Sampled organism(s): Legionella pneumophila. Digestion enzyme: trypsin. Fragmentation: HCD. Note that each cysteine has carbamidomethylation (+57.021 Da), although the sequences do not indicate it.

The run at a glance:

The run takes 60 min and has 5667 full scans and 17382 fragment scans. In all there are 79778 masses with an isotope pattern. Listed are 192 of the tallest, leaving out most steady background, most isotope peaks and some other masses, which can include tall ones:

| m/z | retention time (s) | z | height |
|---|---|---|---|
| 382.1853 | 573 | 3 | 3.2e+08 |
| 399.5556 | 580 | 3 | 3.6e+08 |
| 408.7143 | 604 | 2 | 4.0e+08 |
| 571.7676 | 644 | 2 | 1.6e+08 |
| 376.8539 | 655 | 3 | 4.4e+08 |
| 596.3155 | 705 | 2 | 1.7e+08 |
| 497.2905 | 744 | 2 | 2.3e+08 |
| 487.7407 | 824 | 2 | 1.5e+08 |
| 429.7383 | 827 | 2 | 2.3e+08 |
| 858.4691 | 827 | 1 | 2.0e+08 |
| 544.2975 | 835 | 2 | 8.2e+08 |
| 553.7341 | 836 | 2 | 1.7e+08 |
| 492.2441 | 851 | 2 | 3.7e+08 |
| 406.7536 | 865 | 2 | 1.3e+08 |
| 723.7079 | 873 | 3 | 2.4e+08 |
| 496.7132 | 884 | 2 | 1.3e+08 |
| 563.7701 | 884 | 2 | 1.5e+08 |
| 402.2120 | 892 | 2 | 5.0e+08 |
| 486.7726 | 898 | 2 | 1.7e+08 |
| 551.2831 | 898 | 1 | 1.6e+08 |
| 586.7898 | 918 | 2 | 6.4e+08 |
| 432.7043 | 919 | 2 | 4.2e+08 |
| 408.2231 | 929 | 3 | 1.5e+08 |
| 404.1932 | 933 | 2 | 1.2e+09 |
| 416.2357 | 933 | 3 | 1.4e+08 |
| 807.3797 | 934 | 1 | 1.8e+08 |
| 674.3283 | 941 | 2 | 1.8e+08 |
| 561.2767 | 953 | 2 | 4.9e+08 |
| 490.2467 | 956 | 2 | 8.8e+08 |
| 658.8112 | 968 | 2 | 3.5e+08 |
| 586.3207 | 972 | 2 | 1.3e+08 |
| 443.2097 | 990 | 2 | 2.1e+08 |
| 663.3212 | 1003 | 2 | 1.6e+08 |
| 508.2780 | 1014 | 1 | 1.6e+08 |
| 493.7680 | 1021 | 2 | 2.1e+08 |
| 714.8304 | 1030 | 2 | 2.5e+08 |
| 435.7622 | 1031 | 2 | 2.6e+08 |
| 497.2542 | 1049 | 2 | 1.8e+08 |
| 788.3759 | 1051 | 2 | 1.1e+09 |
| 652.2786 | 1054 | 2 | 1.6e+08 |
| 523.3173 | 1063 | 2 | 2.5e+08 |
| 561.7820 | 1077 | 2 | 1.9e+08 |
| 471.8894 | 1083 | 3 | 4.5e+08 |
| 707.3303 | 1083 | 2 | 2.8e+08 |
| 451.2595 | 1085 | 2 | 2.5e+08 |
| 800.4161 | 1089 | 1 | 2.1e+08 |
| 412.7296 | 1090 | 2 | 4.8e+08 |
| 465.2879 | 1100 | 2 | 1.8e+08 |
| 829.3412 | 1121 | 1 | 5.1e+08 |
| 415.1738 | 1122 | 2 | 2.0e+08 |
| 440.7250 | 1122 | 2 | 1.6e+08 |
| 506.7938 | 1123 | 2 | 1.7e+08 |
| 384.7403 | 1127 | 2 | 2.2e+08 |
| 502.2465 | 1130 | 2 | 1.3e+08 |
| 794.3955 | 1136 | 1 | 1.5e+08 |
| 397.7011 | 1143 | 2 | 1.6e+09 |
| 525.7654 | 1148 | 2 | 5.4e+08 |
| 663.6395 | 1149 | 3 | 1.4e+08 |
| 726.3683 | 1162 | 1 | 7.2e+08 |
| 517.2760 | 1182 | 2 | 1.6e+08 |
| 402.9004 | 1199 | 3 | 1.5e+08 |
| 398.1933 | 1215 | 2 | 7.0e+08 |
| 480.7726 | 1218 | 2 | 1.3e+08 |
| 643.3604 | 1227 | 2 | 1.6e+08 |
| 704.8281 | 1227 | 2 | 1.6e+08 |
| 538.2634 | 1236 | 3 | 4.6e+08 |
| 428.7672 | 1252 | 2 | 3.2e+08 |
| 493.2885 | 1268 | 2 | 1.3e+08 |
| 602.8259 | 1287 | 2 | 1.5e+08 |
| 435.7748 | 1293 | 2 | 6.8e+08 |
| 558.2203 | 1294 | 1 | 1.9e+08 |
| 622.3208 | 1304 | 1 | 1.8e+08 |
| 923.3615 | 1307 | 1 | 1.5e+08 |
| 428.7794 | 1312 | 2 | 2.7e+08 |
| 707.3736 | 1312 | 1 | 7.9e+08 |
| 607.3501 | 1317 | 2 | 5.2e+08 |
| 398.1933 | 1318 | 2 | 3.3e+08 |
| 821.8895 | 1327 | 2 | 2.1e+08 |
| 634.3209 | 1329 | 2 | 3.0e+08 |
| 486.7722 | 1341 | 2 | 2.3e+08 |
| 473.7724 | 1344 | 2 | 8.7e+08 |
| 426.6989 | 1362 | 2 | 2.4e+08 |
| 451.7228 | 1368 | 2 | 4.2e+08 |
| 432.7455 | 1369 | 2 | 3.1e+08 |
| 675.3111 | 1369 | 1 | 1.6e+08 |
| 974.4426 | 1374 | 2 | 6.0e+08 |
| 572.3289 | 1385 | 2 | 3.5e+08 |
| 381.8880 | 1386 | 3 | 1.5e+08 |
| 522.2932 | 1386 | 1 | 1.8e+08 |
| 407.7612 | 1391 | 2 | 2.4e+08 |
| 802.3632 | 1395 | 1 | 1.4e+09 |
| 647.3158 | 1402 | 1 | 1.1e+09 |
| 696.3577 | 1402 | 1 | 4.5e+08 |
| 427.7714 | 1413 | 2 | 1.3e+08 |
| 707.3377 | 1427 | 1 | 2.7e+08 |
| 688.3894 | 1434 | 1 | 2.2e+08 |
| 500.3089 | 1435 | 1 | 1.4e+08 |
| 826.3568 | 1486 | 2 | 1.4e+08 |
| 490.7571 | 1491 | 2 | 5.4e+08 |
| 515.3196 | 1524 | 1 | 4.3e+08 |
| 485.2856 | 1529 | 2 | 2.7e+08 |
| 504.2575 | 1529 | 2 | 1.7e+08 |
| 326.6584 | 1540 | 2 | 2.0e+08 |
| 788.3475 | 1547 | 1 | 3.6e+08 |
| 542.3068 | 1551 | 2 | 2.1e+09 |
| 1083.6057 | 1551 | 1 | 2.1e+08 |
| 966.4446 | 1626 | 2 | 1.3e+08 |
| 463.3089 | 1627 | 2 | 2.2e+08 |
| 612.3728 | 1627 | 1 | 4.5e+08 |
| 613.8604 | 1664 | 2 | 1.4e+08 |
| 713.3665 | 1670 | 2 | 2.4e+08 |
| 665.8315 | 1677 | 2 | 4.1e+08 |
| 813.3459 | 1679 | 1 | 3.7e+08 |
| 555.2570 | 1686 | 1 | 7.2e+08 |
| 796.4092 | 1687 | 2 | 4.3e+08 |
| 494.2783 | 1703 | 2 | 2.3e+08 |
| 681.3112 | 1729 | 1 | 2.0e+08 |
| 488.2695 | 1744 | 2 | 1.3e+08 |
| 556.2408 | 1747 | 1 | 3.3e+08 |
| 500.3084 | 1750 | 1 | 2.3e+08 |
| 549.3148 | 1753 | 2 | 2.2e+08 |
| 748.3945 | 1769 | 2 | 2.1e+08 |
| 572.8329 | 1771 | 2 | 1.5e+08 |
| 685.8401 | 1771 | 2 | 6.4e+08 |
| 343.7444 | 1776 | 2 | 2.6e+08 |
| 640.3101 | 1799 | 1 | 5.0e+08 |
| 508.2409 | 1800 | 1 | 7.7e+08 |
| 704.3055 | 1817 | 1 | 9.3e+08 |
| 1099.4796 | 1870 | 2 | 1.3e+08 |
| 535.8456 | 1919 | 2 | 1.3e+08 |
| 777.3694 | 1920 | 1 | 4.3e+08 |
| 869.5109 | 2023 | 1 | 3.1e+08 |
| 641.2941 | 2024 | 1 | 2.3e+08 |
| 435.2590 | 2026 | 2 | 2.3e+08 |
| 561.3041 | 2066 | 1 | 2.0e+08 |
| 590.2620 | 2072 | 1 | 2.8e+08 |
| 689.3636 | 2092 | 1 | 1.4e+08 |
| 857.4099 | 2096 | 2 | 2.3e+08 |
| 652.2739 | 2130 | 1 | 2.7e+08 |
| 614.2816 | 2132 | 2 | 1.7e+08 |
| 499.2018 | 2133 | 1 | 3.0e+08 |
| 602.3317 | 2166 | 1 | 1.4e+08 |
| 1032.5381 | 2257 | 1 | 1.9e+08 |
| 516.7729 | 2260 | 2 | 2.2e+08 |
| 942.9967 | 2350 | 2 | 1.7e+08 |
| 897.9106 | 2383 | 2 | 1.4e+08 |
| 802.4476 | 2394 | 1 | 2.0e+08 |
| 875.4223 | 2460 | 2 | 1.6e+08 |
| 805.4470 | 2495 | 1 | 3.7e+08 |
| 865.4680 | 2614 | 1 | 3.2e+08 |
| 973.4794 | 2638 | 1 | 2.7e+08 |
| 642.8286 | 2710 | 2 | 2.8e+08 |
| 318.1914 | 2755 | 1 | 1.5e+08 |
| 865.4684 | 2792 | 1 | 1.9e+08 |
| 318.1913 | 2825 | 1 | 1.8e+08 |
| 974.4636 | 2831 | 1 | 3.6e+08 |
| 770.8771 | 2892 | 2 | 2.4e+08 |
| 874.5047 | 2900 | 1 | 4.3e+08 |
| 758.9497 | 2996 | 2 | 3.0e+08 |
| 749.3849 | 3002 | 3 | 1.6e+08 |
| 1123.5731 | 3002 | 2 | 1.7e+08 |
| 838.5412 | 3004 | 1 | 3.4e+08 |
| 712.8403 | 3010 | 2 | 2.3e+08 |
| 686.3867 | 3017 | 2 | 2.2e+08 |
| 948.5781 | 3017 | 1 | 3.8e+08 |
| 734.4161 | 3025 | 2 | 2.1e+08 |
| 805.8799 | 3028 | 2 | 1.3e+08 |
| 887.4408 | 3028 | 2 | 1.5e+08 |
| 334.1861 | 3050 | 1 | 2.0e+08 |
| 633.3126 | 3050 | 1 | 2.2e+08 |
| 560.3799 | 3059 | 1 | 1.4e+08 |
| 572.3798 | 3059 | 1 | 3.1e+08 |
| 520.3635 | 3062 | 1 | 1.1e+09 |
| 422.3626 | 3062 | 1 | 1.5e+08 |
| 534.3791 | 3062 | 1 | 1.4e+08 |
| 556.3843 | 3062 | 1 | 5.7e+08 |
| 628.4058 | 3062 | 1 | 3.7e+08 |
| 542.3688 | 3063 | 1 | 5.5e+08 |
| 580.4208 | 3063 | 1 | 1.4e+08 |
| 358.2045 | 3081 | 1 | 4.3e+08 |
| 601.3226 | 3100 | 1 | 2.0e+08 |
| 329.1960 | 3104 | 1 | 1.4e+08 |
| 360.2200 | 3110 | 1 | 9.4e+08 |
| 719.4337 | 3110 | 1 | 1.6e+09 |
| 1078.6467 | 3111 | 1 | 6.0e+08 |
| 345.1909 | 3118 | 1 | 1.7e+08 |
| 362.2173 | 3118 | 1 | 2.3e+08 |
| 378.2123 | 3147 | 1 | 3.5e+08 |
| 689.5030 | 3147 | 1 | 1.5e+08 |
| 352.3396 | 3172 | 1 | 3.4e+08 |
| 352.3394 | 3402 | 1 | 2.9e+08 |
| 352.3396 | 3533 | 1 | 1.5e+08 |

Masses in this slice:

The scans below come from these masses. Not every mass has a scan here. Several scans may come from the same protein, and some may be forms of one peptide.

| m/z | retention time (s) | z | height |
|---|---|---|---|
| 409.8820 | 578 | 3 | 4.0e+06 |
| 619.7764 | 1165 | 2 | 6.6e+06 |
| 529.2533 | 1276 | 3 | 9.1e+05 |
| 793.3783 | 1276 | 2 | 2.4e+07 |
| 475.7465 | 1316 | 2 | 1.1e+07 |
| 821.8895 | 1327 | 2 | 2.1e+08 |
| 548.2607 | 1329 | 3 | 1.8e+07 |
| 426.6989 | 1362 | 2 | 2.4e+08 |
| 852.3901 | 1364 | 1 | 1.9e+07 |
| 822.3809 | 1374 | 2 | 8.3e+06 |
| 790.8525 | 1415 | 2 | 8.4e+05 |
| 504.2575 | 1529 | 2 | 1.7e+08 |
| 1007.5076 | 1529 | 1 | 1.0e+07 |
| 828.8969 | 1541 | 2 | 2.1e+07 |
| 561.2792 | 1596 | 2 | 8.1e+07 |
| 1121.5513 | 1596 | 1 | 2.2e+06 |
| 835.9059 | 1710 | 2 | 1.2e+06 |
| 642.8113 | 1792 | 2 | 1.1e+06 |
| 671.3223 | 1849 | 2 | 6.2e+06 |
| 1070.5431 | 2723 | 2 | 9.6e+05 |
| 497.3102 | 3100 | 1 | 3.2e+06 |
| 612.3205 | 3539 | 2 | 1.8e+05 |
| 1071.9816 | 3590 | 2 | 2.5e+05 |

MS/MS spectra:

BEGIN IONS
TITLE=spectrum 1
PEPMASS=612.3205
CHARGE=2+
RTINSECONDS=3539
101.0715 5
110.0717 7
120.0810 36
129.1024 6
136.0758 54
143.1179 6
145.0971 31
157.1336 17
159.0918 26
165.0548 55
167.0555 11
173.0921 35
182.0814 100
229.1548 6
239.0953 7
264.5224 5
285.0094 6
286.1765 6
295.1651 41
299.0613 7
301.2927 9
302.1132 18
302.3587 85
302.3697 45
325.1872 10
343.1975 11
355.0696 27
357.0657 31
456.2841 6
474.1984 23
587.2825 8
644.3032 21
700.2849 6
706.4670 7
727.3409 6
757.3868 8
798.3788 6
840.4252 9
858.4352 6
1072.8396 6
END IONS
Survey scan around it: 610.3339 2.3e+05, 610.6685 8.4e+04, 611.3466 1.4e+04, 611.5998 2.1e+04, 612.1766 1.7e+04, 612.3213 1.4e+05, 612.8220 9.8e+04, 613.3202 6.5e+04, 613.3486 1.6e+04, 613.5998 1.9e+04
Peak annotations: 136.0758 [imm Y], 145.0971 [a2], 159.0918 [imm W], 173.0921 [b2], 182.0814 [y1], 286.1765 [ITA internal], 295.1651 [y2], 302.1132 [WD internal], 343.1975 [GITA internal], 474.1984 [b4], 587.2825 [b5], 644.3032 [b6], 757.3868 [b7], 840.4252 [b8-H2O], 858.4352 [b8]
Proposed peptides: {"TAWDIGITALY": 0.99}

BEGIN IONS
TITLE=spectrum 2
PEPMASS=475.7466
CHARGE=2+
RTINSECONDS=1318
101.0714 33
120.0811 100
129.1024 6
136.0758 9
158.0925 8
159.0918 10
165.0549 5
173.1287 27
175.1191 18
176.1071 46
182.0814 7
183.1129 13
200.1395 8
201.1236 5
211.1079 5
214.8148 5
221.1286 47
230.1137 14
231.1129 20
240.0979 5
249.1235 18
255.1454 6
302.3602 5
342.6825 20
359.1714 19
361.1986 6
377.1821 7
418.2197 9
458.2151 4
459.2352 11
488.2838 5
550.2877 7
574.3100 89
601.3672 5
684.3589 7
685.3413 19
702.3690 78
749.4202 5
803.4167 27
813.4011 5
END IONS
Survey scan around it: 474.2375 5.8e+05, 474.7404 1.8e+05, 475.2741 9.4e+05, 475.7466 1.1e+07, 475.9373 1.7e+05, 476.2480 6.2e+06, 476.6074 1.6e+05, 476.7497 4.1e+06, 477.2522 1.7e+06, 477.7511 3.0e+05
Peak annotations: 101.0714 [imm Q], 120.0811 [imm F], 158.0925 [y1-NH3], 159.0918 [imm W], 175.1191 [y1], 221.1286 [a2], 230.1137 [TQ internal], 231.1129 [b2-H2O], 249.1235 [b2], 359.1714 [b3-H2O], 361.1986 [y2], 377.1821 [b3], 418.2197 [y3], 458.2151 [y4-NH3], 574.3100 [y5], 685.3413 [y6-NH3], 702.3690 [y6], 803.4167 [y7]
Proposed peptides: {"FTQVGGWR": 0.99}

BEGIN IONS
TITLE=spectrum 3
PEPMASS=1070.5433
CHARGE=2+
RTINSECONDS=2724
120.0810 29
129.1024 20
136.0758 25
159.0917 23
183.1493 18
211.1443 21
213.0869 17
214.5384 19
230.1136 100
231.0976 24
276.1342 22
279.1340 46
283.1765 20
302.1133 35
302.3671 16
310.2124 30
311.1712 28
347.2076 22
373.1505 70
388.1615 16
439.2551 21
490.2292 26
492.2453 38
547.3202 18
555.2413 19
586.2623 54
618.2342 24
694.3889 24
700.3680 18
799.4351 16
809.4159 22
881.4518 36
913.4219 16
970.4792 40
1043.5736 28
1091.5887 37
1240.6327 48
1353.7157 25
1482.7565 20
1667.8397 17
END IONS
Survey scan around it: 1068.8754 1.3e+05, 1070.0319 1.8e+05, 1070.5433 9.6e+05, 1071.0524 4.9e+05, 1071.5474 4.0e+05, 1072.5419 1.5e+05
Peak annotations: 120.0810 [imm F], 129.1024 [y1-H2O], 159.0917 [imm W], 302.1133 [b2], 373.1505 [b3], 490.2292 [QFVD internal], 547.3202 [y5], 586.2623 [b5], 694.3889 [y6], 809.4159 [y7], 1240.6327 [y11], 1353.7157 [y12], 1482.7565 [y13], 1667.8397 [y15]
Proposed peptides: {"WDAVNAELGQFVDFSANKK via the M+1 peak": 0.90}

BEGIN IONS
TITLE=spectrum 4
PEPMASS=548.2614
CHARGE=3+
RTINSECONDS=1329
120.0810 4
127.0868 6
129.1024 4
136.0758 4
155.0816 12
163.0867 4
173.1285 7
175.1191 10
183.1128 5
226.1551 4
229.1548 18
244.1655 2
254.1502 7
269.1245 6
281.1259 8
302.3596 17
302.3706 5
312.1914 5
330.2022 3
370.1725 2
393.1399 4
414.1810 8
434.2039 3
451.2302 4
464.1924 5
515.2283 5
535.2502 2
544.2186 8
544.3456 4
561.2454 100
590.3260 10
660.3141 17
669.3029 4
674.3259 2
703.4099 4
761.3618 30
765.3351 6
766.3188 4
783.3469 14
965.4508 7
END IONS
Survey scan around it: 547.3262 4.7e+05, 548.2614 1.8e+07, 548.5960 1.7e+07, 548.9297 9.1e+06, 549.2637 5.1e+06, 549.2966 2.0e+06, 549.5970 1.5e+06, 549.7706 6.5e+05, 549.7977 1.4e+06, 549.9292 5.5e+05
Peak annotations: 127.0868 [a2], 155.0816 [b2], 175.1191 [y1], 226.1551 [a3], 254.1502 [b3], 269.1245 [PGN internal], 281.1259 [y4 2+], 370.1725 [TPGN internal], 414.1810 [b4], 464.1924 [y3], 515.2283 [b5], 544.2186 [y4-NH3], 561.2454 [y4], 660.3141 [y5], 669.3029 [b7], 761.3618 [y6], 765.3351 [b8-H2O], 766.3188 [b8-NH3], 783.3469 [b8], 965.4508 [b10-H2O]
Proposed peptides: {"GPVCTPGNVTVPCER": 0.99}

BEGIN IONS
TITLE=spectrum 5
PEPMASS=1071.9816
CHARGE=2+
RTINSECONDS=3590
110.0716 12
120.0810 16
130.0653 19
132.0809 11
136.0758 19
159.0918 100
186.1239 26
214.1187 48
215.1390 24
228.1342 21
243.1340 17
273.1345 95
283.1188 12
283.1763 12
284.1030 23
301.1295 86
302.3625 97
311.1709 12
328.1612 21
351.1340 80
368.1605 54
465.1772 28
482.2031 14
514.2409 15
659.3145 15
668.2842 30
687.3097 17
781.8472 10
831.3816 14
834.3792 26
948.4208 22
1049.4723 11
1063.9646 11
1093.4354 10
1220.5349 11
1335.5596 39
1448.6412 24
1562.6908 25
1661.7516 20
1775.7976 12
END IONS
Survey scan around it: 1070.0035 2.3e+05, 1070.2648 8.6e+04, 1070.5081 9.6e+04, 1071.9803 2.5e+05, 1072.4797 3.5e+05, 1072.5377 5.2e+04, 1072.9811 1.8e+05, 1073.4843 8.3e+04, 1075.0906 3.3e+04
Peak annotations: 110.0716 [imm H], 120.0810 [imm F], 136.0758 [imm Y], 159.0918 [imm W], 186.1239 [NV-CO internal], 214.1187 [NV internal], 215.1390 [a2], 228.1342 [IN internal], 243.1340 [b2], 273.1345 [YH-CO internal], 301.1295 [YH internal], 328.1612 [NVN internal], 368.1605 [y2], 465.1772 [y3-NH3], 482.2031 [y3], 514.2409 [NVNW internal], 659.3145 [a6], 668.2842 [b12 2+], 687.3097 [b6], 781.8472 [b14 2+], 831.3816 [b15 2+], 834.3792 [b7], 948.4208 [b8], 1049.4723 [b9], 1220.5349 [b11], 1335.5596 [b12], 1448.6412 [b13], 1562.6908 [b14], 1661.7516 [b15], 1775.7976 [b16]
Proposed peptides: {"LEGSYHFNTGNDINVNWY": 0.99}

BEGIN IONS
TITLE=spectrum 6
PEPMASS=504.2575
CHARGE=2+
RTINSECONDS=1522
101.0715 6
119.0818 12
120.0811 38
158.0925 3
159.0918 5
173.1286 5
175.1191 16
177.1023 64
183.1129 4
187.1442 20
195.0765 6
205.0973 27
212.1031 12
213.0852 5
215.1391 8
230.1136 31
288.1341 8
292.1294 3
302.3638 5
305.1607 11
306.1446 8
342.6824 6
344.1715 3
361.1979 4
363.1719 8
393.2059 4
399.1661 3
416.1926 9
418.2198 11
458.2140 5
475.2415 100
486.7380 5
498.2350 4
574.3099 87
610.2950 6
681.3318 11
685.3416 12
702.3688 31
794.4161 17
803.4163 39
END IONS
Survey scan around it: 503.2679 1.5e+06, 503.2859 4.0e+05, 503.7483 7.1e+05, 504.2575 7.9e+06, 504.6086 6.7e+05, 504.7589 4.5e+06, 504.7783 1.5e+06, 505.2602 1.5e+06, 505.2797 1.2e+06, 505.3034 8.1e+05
Relative to scan 2, this peptide measures about 57.02 Da heavier. Shared peaks include that scan's y1, y2, y3, y5, y6 and y7. Moved by the same mass: scan 2's b2 to 306.1446 (b3 here).
Peak annotations: 101.0715 [imm Q], 120.0811 [imm F], 158.0925 [y1-NH3], 159.0918 [imm W], 175.1191 [y1], 177.1023 [a2], 205.0973 [b2], 212.1031 [TQ-H2O internal], 230.1136 [TQ internal], 288.1341 [b3-H2O], 306.1446 [b3], 344.1715 [y2-NH3], 361.1979 [y2], 393.2059 [y7-H2O 2+], 416.1926 [b4-H2O], 418.2198 [y3], 458.2140 [y4-NH3], 475.2415 [y4], 574.3099 [y5], 685.3416 [y6-NH3], 702.3688 [y6], 803.4163 [y7]
Proposed peptides: {"GFTQVGGWR": 0.99}

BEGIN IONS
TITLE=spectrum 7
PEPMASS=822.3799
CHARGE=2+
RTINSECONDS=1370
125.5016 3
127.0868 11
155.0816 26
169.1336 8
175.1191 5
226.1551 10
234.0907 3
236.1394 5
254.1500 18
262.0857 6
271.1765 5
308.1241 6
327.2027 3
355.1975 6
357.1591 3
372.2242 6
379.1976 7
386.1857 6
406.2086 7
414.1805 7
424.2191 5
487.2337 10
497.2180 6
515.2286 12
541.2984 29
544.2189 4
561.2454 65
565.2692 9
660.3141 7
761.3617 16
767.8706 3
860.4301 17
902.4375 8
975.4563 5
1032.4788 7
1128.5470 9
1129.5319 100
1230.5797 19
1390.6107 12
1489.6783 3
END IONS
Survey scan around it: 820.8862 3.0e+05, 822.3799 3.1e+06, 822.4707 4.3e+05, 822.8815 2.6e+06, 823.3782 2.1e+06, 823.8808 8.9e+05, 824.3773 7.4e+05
Against scan 4, the neutral mass is about 0.98 Da heavier. Shared peaks include that scan's b2, b3, b4, b5, y1, y4, y5 and y6.
Peak annotations: 127.0868 [a2], 155.0816 [b2], 175.1191 [y1], 226.1551 [a3], 234.0907 [CT-CO internal], 236.1394 [b3-H2O], 254.1500 [b3], 262.0857 [CT internal], 357.1591 [PVC internal], 386.1857 [a4], 414.1805 [b4], 487.2337 [a5], 497.2180 [b5-H2O], 515.2286 [b5], 544.2189 [y4-NH3], 561.2454 [y4], 565.2692 [y10 2+], 660.3141 [y5], 761.3617 [y6], 860.4301 [y7], 975.4563 [y8], 1032.4788 [y9], 1129.5319 [y10], 1230.5797 [y11], 1390.6107 [y12], 1489.6783 [y13]
Proposed peptides: {"GPVCTPGN(deam)VTVPCER": 0.99}

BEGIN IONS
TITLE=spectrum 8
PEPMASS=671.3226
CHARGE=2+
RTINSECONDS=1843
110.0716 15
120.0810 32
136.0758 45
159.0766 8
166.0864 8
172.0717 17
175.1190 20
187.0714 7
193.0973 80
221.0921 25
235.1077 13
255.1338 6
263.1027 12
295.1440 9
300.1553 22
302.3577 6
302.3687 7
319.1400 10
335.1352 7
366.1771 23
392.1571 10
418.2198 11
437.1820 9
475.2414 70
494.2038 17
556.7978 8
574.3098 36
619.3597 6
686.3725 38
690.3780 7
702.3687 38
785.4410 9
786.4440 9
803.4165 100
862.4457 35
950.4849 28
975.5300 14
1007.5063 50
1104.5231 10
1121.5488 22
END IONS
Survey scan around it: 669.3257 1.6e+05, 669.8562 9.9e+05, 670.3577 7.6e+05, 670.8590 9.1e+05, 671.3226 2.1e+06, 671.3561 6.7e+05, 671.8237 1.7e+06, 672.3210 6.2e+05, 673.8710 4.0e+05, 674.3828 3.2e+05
Relative to scan 6, the neutral mass is about 334.13 Da heavier. The peaks in common include scan 6's y1, y3, y4, y5, y6 and y7.
Peak annotations: 120.0810 [imm F], 136.0758 [imm Y], 172.0717 [NG internal], 175.1190 [y1], 193.0973 [a2], 221.0921 [b2], 319.1400 [NGF internal], 335.1352 [b3], 392.1571 [b4], 418.2198 [y3], 475.2414 [y4], 574.3098 [y5], 702.3687 [y6], 803.4165 [y7], 950.4849 [y8], 1007.5063 [y9], 1104.5231 [y10-NH3], 1121.5488 [y10]
Proposed peptides: {"GYNGFTQVGGWR": 0.99}

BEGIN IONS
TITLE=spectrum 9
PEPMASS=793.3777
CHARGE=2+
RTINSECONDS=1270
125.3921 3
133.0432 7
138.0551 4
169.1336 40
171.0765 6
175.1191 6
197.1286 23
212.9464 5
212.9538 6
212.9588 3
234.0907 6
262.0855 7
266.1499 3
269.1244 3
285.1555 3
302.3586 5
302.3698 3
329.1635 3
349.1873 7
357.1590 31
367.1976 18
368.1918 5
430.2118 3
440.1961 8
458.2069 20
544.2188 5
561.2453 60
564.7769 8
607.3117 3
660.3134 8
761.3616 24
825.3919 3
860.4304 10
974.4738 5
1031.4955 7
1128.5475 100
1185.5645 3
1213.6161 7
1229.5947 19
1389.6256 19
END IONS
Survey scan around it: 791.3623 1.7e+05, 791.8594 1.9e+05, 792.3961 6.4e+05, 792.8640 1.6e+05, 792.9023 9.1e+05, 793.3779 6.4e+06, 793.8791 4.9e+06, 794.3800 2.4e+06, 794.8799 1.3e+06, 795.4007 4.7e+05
Against scan 4, the neutral mass is about 57.02 Da lighter. Shared peaks include scan 4's y1, y4, y5 and y6. Moved by the same mass: scan 4's b3 to 197.1286 (b2 here), b4 to 357.1590 (b3 here), b5 to 458.2069 (b4 here).
Peak annotations: 133.0432 [imm C(cam)], 169.1336 [a2], 175.1191 [y1], 197.1286 [b2], 234.0907 [CT-CO internal], 262.0855 [CT internal], 269.1244 [PGN internal], 329.1635 [a3], 357.1590 [b3], 368.1918 [PGNV internal], 430.2118 [a4], 440.1961 [b4-H2O], 458.2069 [b4], 544.2188 [y4-NH3], 561.2453 [y4], 564.7769 [y10 2+], 660.3134 [y5], 761.3616 [y6], 825.3919 [b8], 860.4304 [y7], 974.4738 [y8], 1031.4955 [y9], 1128.5475 [y10], 1229.5947 [y11], 1389.6256 [y12]
Proposed peptides: {"PVCTPGNVTVPCER": 0.99}

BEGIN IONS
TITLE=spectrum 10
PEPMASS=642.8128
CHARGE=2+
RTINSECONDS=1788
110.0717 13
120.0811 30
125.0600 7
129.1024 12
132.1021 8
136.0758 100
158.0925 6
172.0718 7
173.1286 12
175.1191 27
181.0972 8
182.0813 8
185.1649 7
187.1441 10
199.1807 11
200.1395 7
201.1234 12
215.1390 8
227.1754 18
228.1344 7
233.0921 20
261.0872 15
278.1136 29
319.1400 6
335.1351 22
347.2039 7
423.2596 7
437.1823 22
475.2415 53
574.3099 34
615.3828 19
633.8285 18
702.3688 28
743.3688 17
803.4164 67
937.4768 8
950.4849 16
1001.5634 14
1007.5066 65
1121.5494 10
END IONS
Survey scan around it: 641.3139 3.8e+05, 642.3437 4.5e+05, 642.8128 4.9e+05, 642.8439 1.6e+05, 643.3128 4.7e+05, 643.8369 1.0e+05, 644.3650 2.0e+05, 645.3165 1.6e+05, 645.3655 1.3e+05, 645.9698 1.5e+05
Against scan 8, the neutral mass is about 57.02 Da lighter. Shared peaks include scan 8's y1, y4, y5, y6, y7, y8, y9 and y10. Moved by the same mass: that scan's b3 to 278.1136 (b2 here), b4 to 335.1351 (b3 here).
Peak annotations: 120.0811 [imm F], 136.0758 [imm Y], 158.0925 [y1-NH3], 172.0718 [NG internal], 175.1191 [y1], 200.1395 [QV-CO internal], 228.1344 [QV internal], 261.0872 [b2-NH3], 278.1136 [b2], 319.1400 [NGF internal], 335.1351 [b3], 475.2415 [y4], 574.3099 [y5], 702.3688 [y6], 803.4164 [y7], 950.4849 [y8], 1007.5066 [y9], 1121.5494 [y10]
Proposed peptides: {"YNGFTQVGGWR": 0.99}

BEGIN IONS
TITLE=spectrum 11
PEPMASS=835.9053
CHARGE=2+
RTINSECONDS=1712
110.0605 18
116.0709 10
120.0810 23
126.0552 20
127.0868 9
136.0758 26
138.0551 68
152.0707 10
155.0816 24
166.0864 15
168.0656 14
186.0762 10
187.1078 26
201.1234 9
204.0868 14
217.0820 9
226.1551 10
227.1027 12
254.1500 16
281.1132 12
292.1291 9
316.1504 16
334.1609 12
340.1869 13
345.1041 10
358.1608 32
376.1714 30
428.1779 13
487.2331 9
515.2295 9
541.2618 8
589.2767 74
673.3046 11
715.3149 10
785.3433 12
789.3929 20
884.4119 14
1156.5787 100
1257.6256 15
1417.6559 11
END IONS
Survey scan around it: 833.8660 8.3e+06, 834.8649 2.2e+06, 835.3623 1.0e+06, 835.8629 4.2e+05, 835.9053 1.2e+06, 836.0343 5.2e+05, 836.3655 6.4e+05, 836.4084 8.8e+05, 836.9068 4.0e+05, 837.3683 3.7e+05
Peak annotations: 127.0868 [a2], 155.0816 [b2], 226.1551 [a3], 254.1500 [b3], 487.2331 [a5], 515.2295 [b5], 589.2767 [y4], 789.3929 [y6], 1156.5787 [y10], 1257.6256 [y11], 1417.6559 [y12]
Proposed peptides: {"GPVCTPGNVTVPCE(me)R(me)": 0.40}

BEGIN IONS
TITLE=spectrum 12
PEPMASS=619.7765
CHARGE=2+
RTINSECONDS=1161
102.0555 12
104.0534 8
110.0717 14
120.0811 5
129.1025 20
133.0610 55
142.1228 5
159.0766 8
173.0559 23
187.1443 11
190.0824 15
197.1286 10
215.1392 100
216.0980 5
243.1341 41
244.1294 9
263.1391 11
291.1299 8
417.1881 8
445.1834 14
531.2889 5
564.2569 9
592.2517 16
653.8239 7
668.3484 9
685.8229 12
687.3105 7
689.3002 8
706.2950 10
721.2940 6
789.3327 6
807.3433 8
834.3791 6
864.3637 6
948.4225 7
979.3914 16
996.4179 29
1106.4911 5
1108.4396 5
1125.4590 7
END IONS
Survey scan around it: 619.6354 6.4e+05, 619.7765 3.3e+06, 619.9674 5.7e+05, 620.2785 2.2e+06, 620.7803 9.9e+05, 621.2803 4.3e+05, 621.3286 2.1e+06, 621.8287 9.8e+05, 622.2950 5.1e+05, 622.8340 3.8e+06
Relative to scan 5, the neutral mass is about 904.41 Da lighter. Shared peaks include scan 5's b2, b6, b7 and b8.
Peak annotations: 102.0555 [imm E], 110.0717 [imm H], 120.0811 [imm F], 133.0610 [y1], 159.0766 [TG internal], 173.0559 [y2-NH3], 190.0824 [y2], 215.1392 [a2], 216.0980 [NT internal], 243.1341 [b2], 291.1299 [y3], 445.1834 [GSYH internal], 687.3105 [b6], 689.3002 [y6], 834.3791 [b7], 948.4225 [b8], 979.3914 [y9-NH3], 996.4179 [y9], 1106.4911 [b10], 1108.4396 [y10-NH3], 1125.4590 [y10]
Proposed peptides: {"LEGSYHFNTGN": 0.99}

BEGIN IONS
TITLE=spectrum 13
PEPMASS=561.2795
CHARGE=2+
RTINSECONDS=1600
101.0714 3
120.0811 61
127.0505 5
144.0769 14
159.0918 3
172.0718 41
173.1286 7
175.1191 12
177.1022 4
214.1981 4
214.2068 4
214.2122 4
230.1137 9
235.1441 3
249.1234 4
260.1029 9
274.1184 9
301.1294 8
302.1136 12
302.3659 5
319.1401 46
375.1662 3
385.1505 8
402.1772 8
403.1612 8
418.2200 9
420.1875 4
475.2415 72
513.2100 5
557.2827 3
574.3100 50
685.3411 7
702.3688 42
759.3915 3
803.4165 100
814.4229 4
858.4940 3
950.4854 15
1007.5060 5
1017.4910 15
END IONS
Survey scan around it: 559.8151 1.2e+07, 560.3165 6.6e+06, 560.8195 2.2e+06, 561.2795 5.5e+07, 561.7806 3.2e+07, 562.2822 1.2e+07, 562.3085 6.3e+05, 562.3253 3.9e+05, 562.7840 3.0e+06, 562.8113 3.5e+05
Against scan 6, the neutral mass is about 114.04 Da heavier. The peaks in common include that scan's y1, y3, y4, y5, y6 and y7. Shifted by that mass: scan 6's b2 to 319.1401 (b3 here), b3 to 420.1875 (b4 here).
Peak annotations: 101.0714 [imm Q], 120.0811 [imm F], 144.0769 [a2], 159.0918 [imm W], 172.0718 [b2], 175.1191 [y1], 230.1137 [TQ internal], 249.1234 [FT internal], 301.1294 [b3-H2O], 302.1136 [b3-NH3], 319.1401 [b3], 402.1772 [b4-H2O], 403.1612 [b4-NH3], 418.2200 [y3], 420.1875 [b4], 475.2415 [y4], 557.2827 [y5-NH3], 574.3100 [y5], 685.3411 [y6-NH3], 702.3688 [y6], 803.4165 [y7], 950.4854 [y8], 1007.5060 [y9]
Proposed peptides: {"NGFTQVGGWR": 0.99}

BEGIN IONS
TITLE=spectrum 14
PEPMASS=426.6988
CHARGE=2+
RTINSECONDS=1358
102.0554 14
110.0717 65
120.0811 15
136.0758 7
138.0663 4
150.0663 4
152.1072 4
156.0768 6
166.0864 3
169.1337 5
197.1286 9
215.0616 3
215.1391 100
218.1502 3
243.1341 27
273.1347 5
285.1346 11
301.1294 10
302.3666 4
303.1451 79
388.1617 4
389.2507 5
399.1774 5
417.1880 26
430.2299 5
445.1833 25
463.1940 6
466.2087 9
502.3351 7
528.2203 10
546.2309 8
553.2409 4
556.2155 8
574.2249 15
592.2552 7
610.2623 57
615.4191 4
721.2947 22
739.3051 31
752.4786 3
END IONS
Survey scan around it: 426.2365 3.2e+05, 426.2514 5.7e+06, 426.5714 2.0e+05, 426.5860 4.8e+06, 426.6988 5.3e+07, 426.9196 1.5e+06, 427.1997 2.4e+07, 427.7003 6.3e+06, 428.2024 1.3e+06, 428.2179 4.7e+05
Relative to scan 12, the neutral mass is about 386.16 Da lighter. Shared peaks include scan 12's b2. Moved by the same mass: that scan's y6 to 303.1451 (y2 here), y9 to 610.2623 (y5 here), y10 to 739.3051 (y6 here).
Peak annotations: 102.0554 [imm E], 110.0717 [imm H], 120.0811 [imm F], 136.0758 [imm Y], 166.0864 [y1], 215.1391 [a2], 243.1341 [b2], 273.1347 [YH-CO internal], 285.1346 [y2-H2O], 301.1294 [YH internal], 303.1451 [y2], 388.1617 [SYH internal], 445.1833 [GSYH internal], 466.2087 [y3], 553.2409 [y4], 592.2552 [y5-H2O], 610.2623 [y5], 721.2947 [y6-H2O], 739.3051 [y6]
Proposed peptides: {"LEGSYHF": 0.99}

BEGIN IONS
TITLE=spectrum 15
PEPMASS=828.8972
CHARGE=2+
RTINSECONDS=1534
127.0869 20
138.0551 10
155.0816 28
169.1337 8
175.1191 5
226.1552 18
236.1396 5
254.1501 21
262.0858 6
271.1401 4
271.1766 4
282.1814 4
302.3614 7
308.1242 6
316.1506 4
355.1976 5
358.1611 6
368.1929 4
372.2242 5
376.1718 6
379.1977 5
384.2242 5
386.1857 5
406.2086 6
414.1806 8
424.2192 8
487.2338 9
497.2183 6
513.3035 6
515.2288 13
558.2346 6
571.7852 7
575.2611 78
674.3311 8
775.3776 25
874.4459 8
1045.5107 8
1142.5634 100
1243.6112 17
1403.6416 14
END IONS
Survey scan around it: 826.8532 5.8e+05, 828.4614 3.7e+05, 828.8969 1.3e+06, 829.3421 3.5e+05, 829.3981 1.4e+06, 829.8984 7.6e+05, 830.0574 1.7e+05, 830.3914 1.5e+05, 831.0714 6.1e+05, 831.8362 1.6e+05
Against scan 4, the neutral mass is about 14.02 Da heavier. The peaks in common include that scan's b2, b3, b4, b5 and y1. Shifted by that mass: scan 4's y4 to 575.2611, y5 to 674.3311, y6 to 775.3776.
Peak annotations: 127.0869 [a2], 155.0816 [b2], 175.1191 [y1], 226.1552 [a3], 236.1396 [b3-H2O], 254.1501 [b3], 262.0858 [CT internal], 271.1401 [GNV internal], 368.1929 [PGNV internal], 386.1857 [a4], 414.1806 [b4], 487.2338 [a5], 497.2183 [b5-H2O], 515.2288 [b5], 558.2346 [y4-NH3], 571.7852 [y10 2+], 575.2611 [y4], 674.3311 [y5], 775.3776 [y6], 874.4459 [y7], 1045.5107 [y9], 1142.5634 [y10], 1243.6112 [y11], 1403.6416 [y12]
Proposed peptides: {"GPVCTPGNVTVPCE(me)R": 0.90}

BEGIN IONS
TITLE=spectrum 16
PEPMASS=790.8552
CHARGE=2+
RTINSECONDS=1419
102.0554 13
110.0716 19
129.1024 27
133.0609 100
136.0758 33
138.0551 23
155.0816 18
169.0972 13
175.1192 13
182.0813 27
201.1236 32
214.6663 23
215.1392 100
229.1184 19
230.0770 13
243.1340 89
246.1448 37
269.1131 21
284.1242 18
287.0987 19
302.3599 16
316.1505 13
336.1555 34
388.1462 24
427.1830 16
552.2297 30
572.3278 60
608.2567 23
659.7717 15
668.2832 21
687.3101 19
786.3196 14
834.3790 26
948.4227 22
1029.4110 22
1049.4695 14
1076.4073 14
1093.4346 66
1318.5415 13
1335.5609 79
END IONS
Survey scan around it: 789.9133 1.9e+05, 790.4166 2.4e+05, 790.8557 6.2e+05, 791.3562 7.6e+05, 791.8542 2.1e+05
Relative to scan 12, this peptide measures about 342.16 Da heavier. Recurring here: that scan's b2, b6, b7, b8 and y1.
Peak annotations: 102.0554 [imm E], 110.0716 [imm H], 133.0609 [y1], 136.0758 [imm Y], 215.1392 [a2], 229.1184 [y2-NH3], 230.0770 [ND internal], 243.1340 [b2], 246.1448 [y2], 287.0987 [GND internal], 388.1462 [TGND internal], 659.7717 [b12-NH3 2+], 668.2832 [b12 2+], 687.3101 [b6], 834.3790 [b7], 948.4227 [b8], 1049.4695 [b9], 1318.5415 [b12-NH3], 1335.5609 [b12]
Proposed peptides: {"LEGSYHFNTGNDIN": 0.99}

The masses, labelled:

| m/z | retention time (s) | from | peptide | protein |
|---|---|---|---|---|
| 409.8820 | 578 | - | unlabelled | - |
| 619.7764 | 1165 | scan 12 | LEGSYHFNTGN | Major outer membrane protein (Q5ZRC1) |
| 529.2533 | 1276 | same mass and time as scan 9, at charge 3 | PVCTPGNVTVPCER | Major outer membrane protein (Q5ZRC1) |
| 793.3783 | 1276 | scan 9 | PVCTPGNVTVPCER | Major outer membrane protein (Q5ZRC1) |
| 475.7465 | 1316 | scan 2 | FTQVGGWR | Major outer membrane protein (Q5ZRC1) |
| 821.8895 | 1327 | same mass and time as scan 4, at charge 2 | GPVCTPGNVTVPCER | Major outer membrane protein (Q5ZRC1) |
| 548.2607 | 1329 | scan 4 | GPVCTPGNVTVPCER | Major outer membrane protein (Q5ZRC1) |
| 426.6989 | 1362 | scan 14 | LEGSYHF | Major outer membrane protein (Q5ZRC1) |
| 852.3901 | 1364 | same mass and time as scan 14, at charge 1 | LEGSYHF | Major outer membrane protein (Q5ZRC1) |
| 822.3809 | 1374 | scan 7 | GPVCTPGN(deam)VTVPCER | Major outer membrane protein (Q5ZRC1) |
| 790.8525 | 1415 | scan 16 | LEGSYHFNTGNDIN | Major outer membrane protein (Q5ZRC1) |
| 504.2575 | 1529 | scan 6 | GFTQVGGWR | Major outer membrane protein (Q5ZRC1) |
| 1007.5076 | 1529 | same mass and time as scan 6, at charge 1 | GFTQVGGWR | Major outer membrane protein (Q5ZRC1) |
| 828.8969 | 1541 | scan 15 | GPVCTPGNVTVPCE(me)R | Major outer membrane protein (Q5ZRC1) |
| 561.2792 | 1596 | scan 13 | NGFTQVGGWR | Major outer membrane protein (Q5ZRC1) |
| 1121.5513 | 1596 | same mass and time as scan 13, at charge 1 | NGFTQVGGWR | Major outer membrane protein (Q5ZRC1) |
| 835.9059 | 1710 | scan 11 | GPVCTPGNVTVPCE(me)R(me) (only a guess) | Major outer membrane protein (Q5ZRC1), if the peptide is right |
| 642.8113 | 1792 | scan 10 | YNGFTQVGGWR | Major outer membrane protein (Q5ZRC1) |
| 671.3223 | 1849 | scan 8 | GYNGFTQVGGWR | Major outer membrane protein (Q5ZRC1) |
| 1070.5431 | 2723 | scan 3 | WDAVNAELGQFVDFSANKK via the M+1 peak | Major outer membrane protein (Q5ZRC1) |
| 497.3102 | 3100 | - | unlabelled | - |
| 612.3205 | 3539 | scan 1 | TAWDIGITALY | Major outer membrane protein (Q5ZRC1) |
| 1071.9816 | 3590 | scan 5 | LEGSYHFNTGNDINVNWY | Major outer membrane protein (Q5ZRC1) |

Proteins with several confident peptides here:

- Scans 1, 2, 3, 4, 5, 6, 7, 8, 9, 10, 12, 13, 14, 15 and 16: 13 peptides of Major outer membrane protein (lpg2961, Q5ZRC1). These scans cover residues 25-50, 60-71, 86-103 and 125-143 of its 288 residues. Scan 11 may belong here too.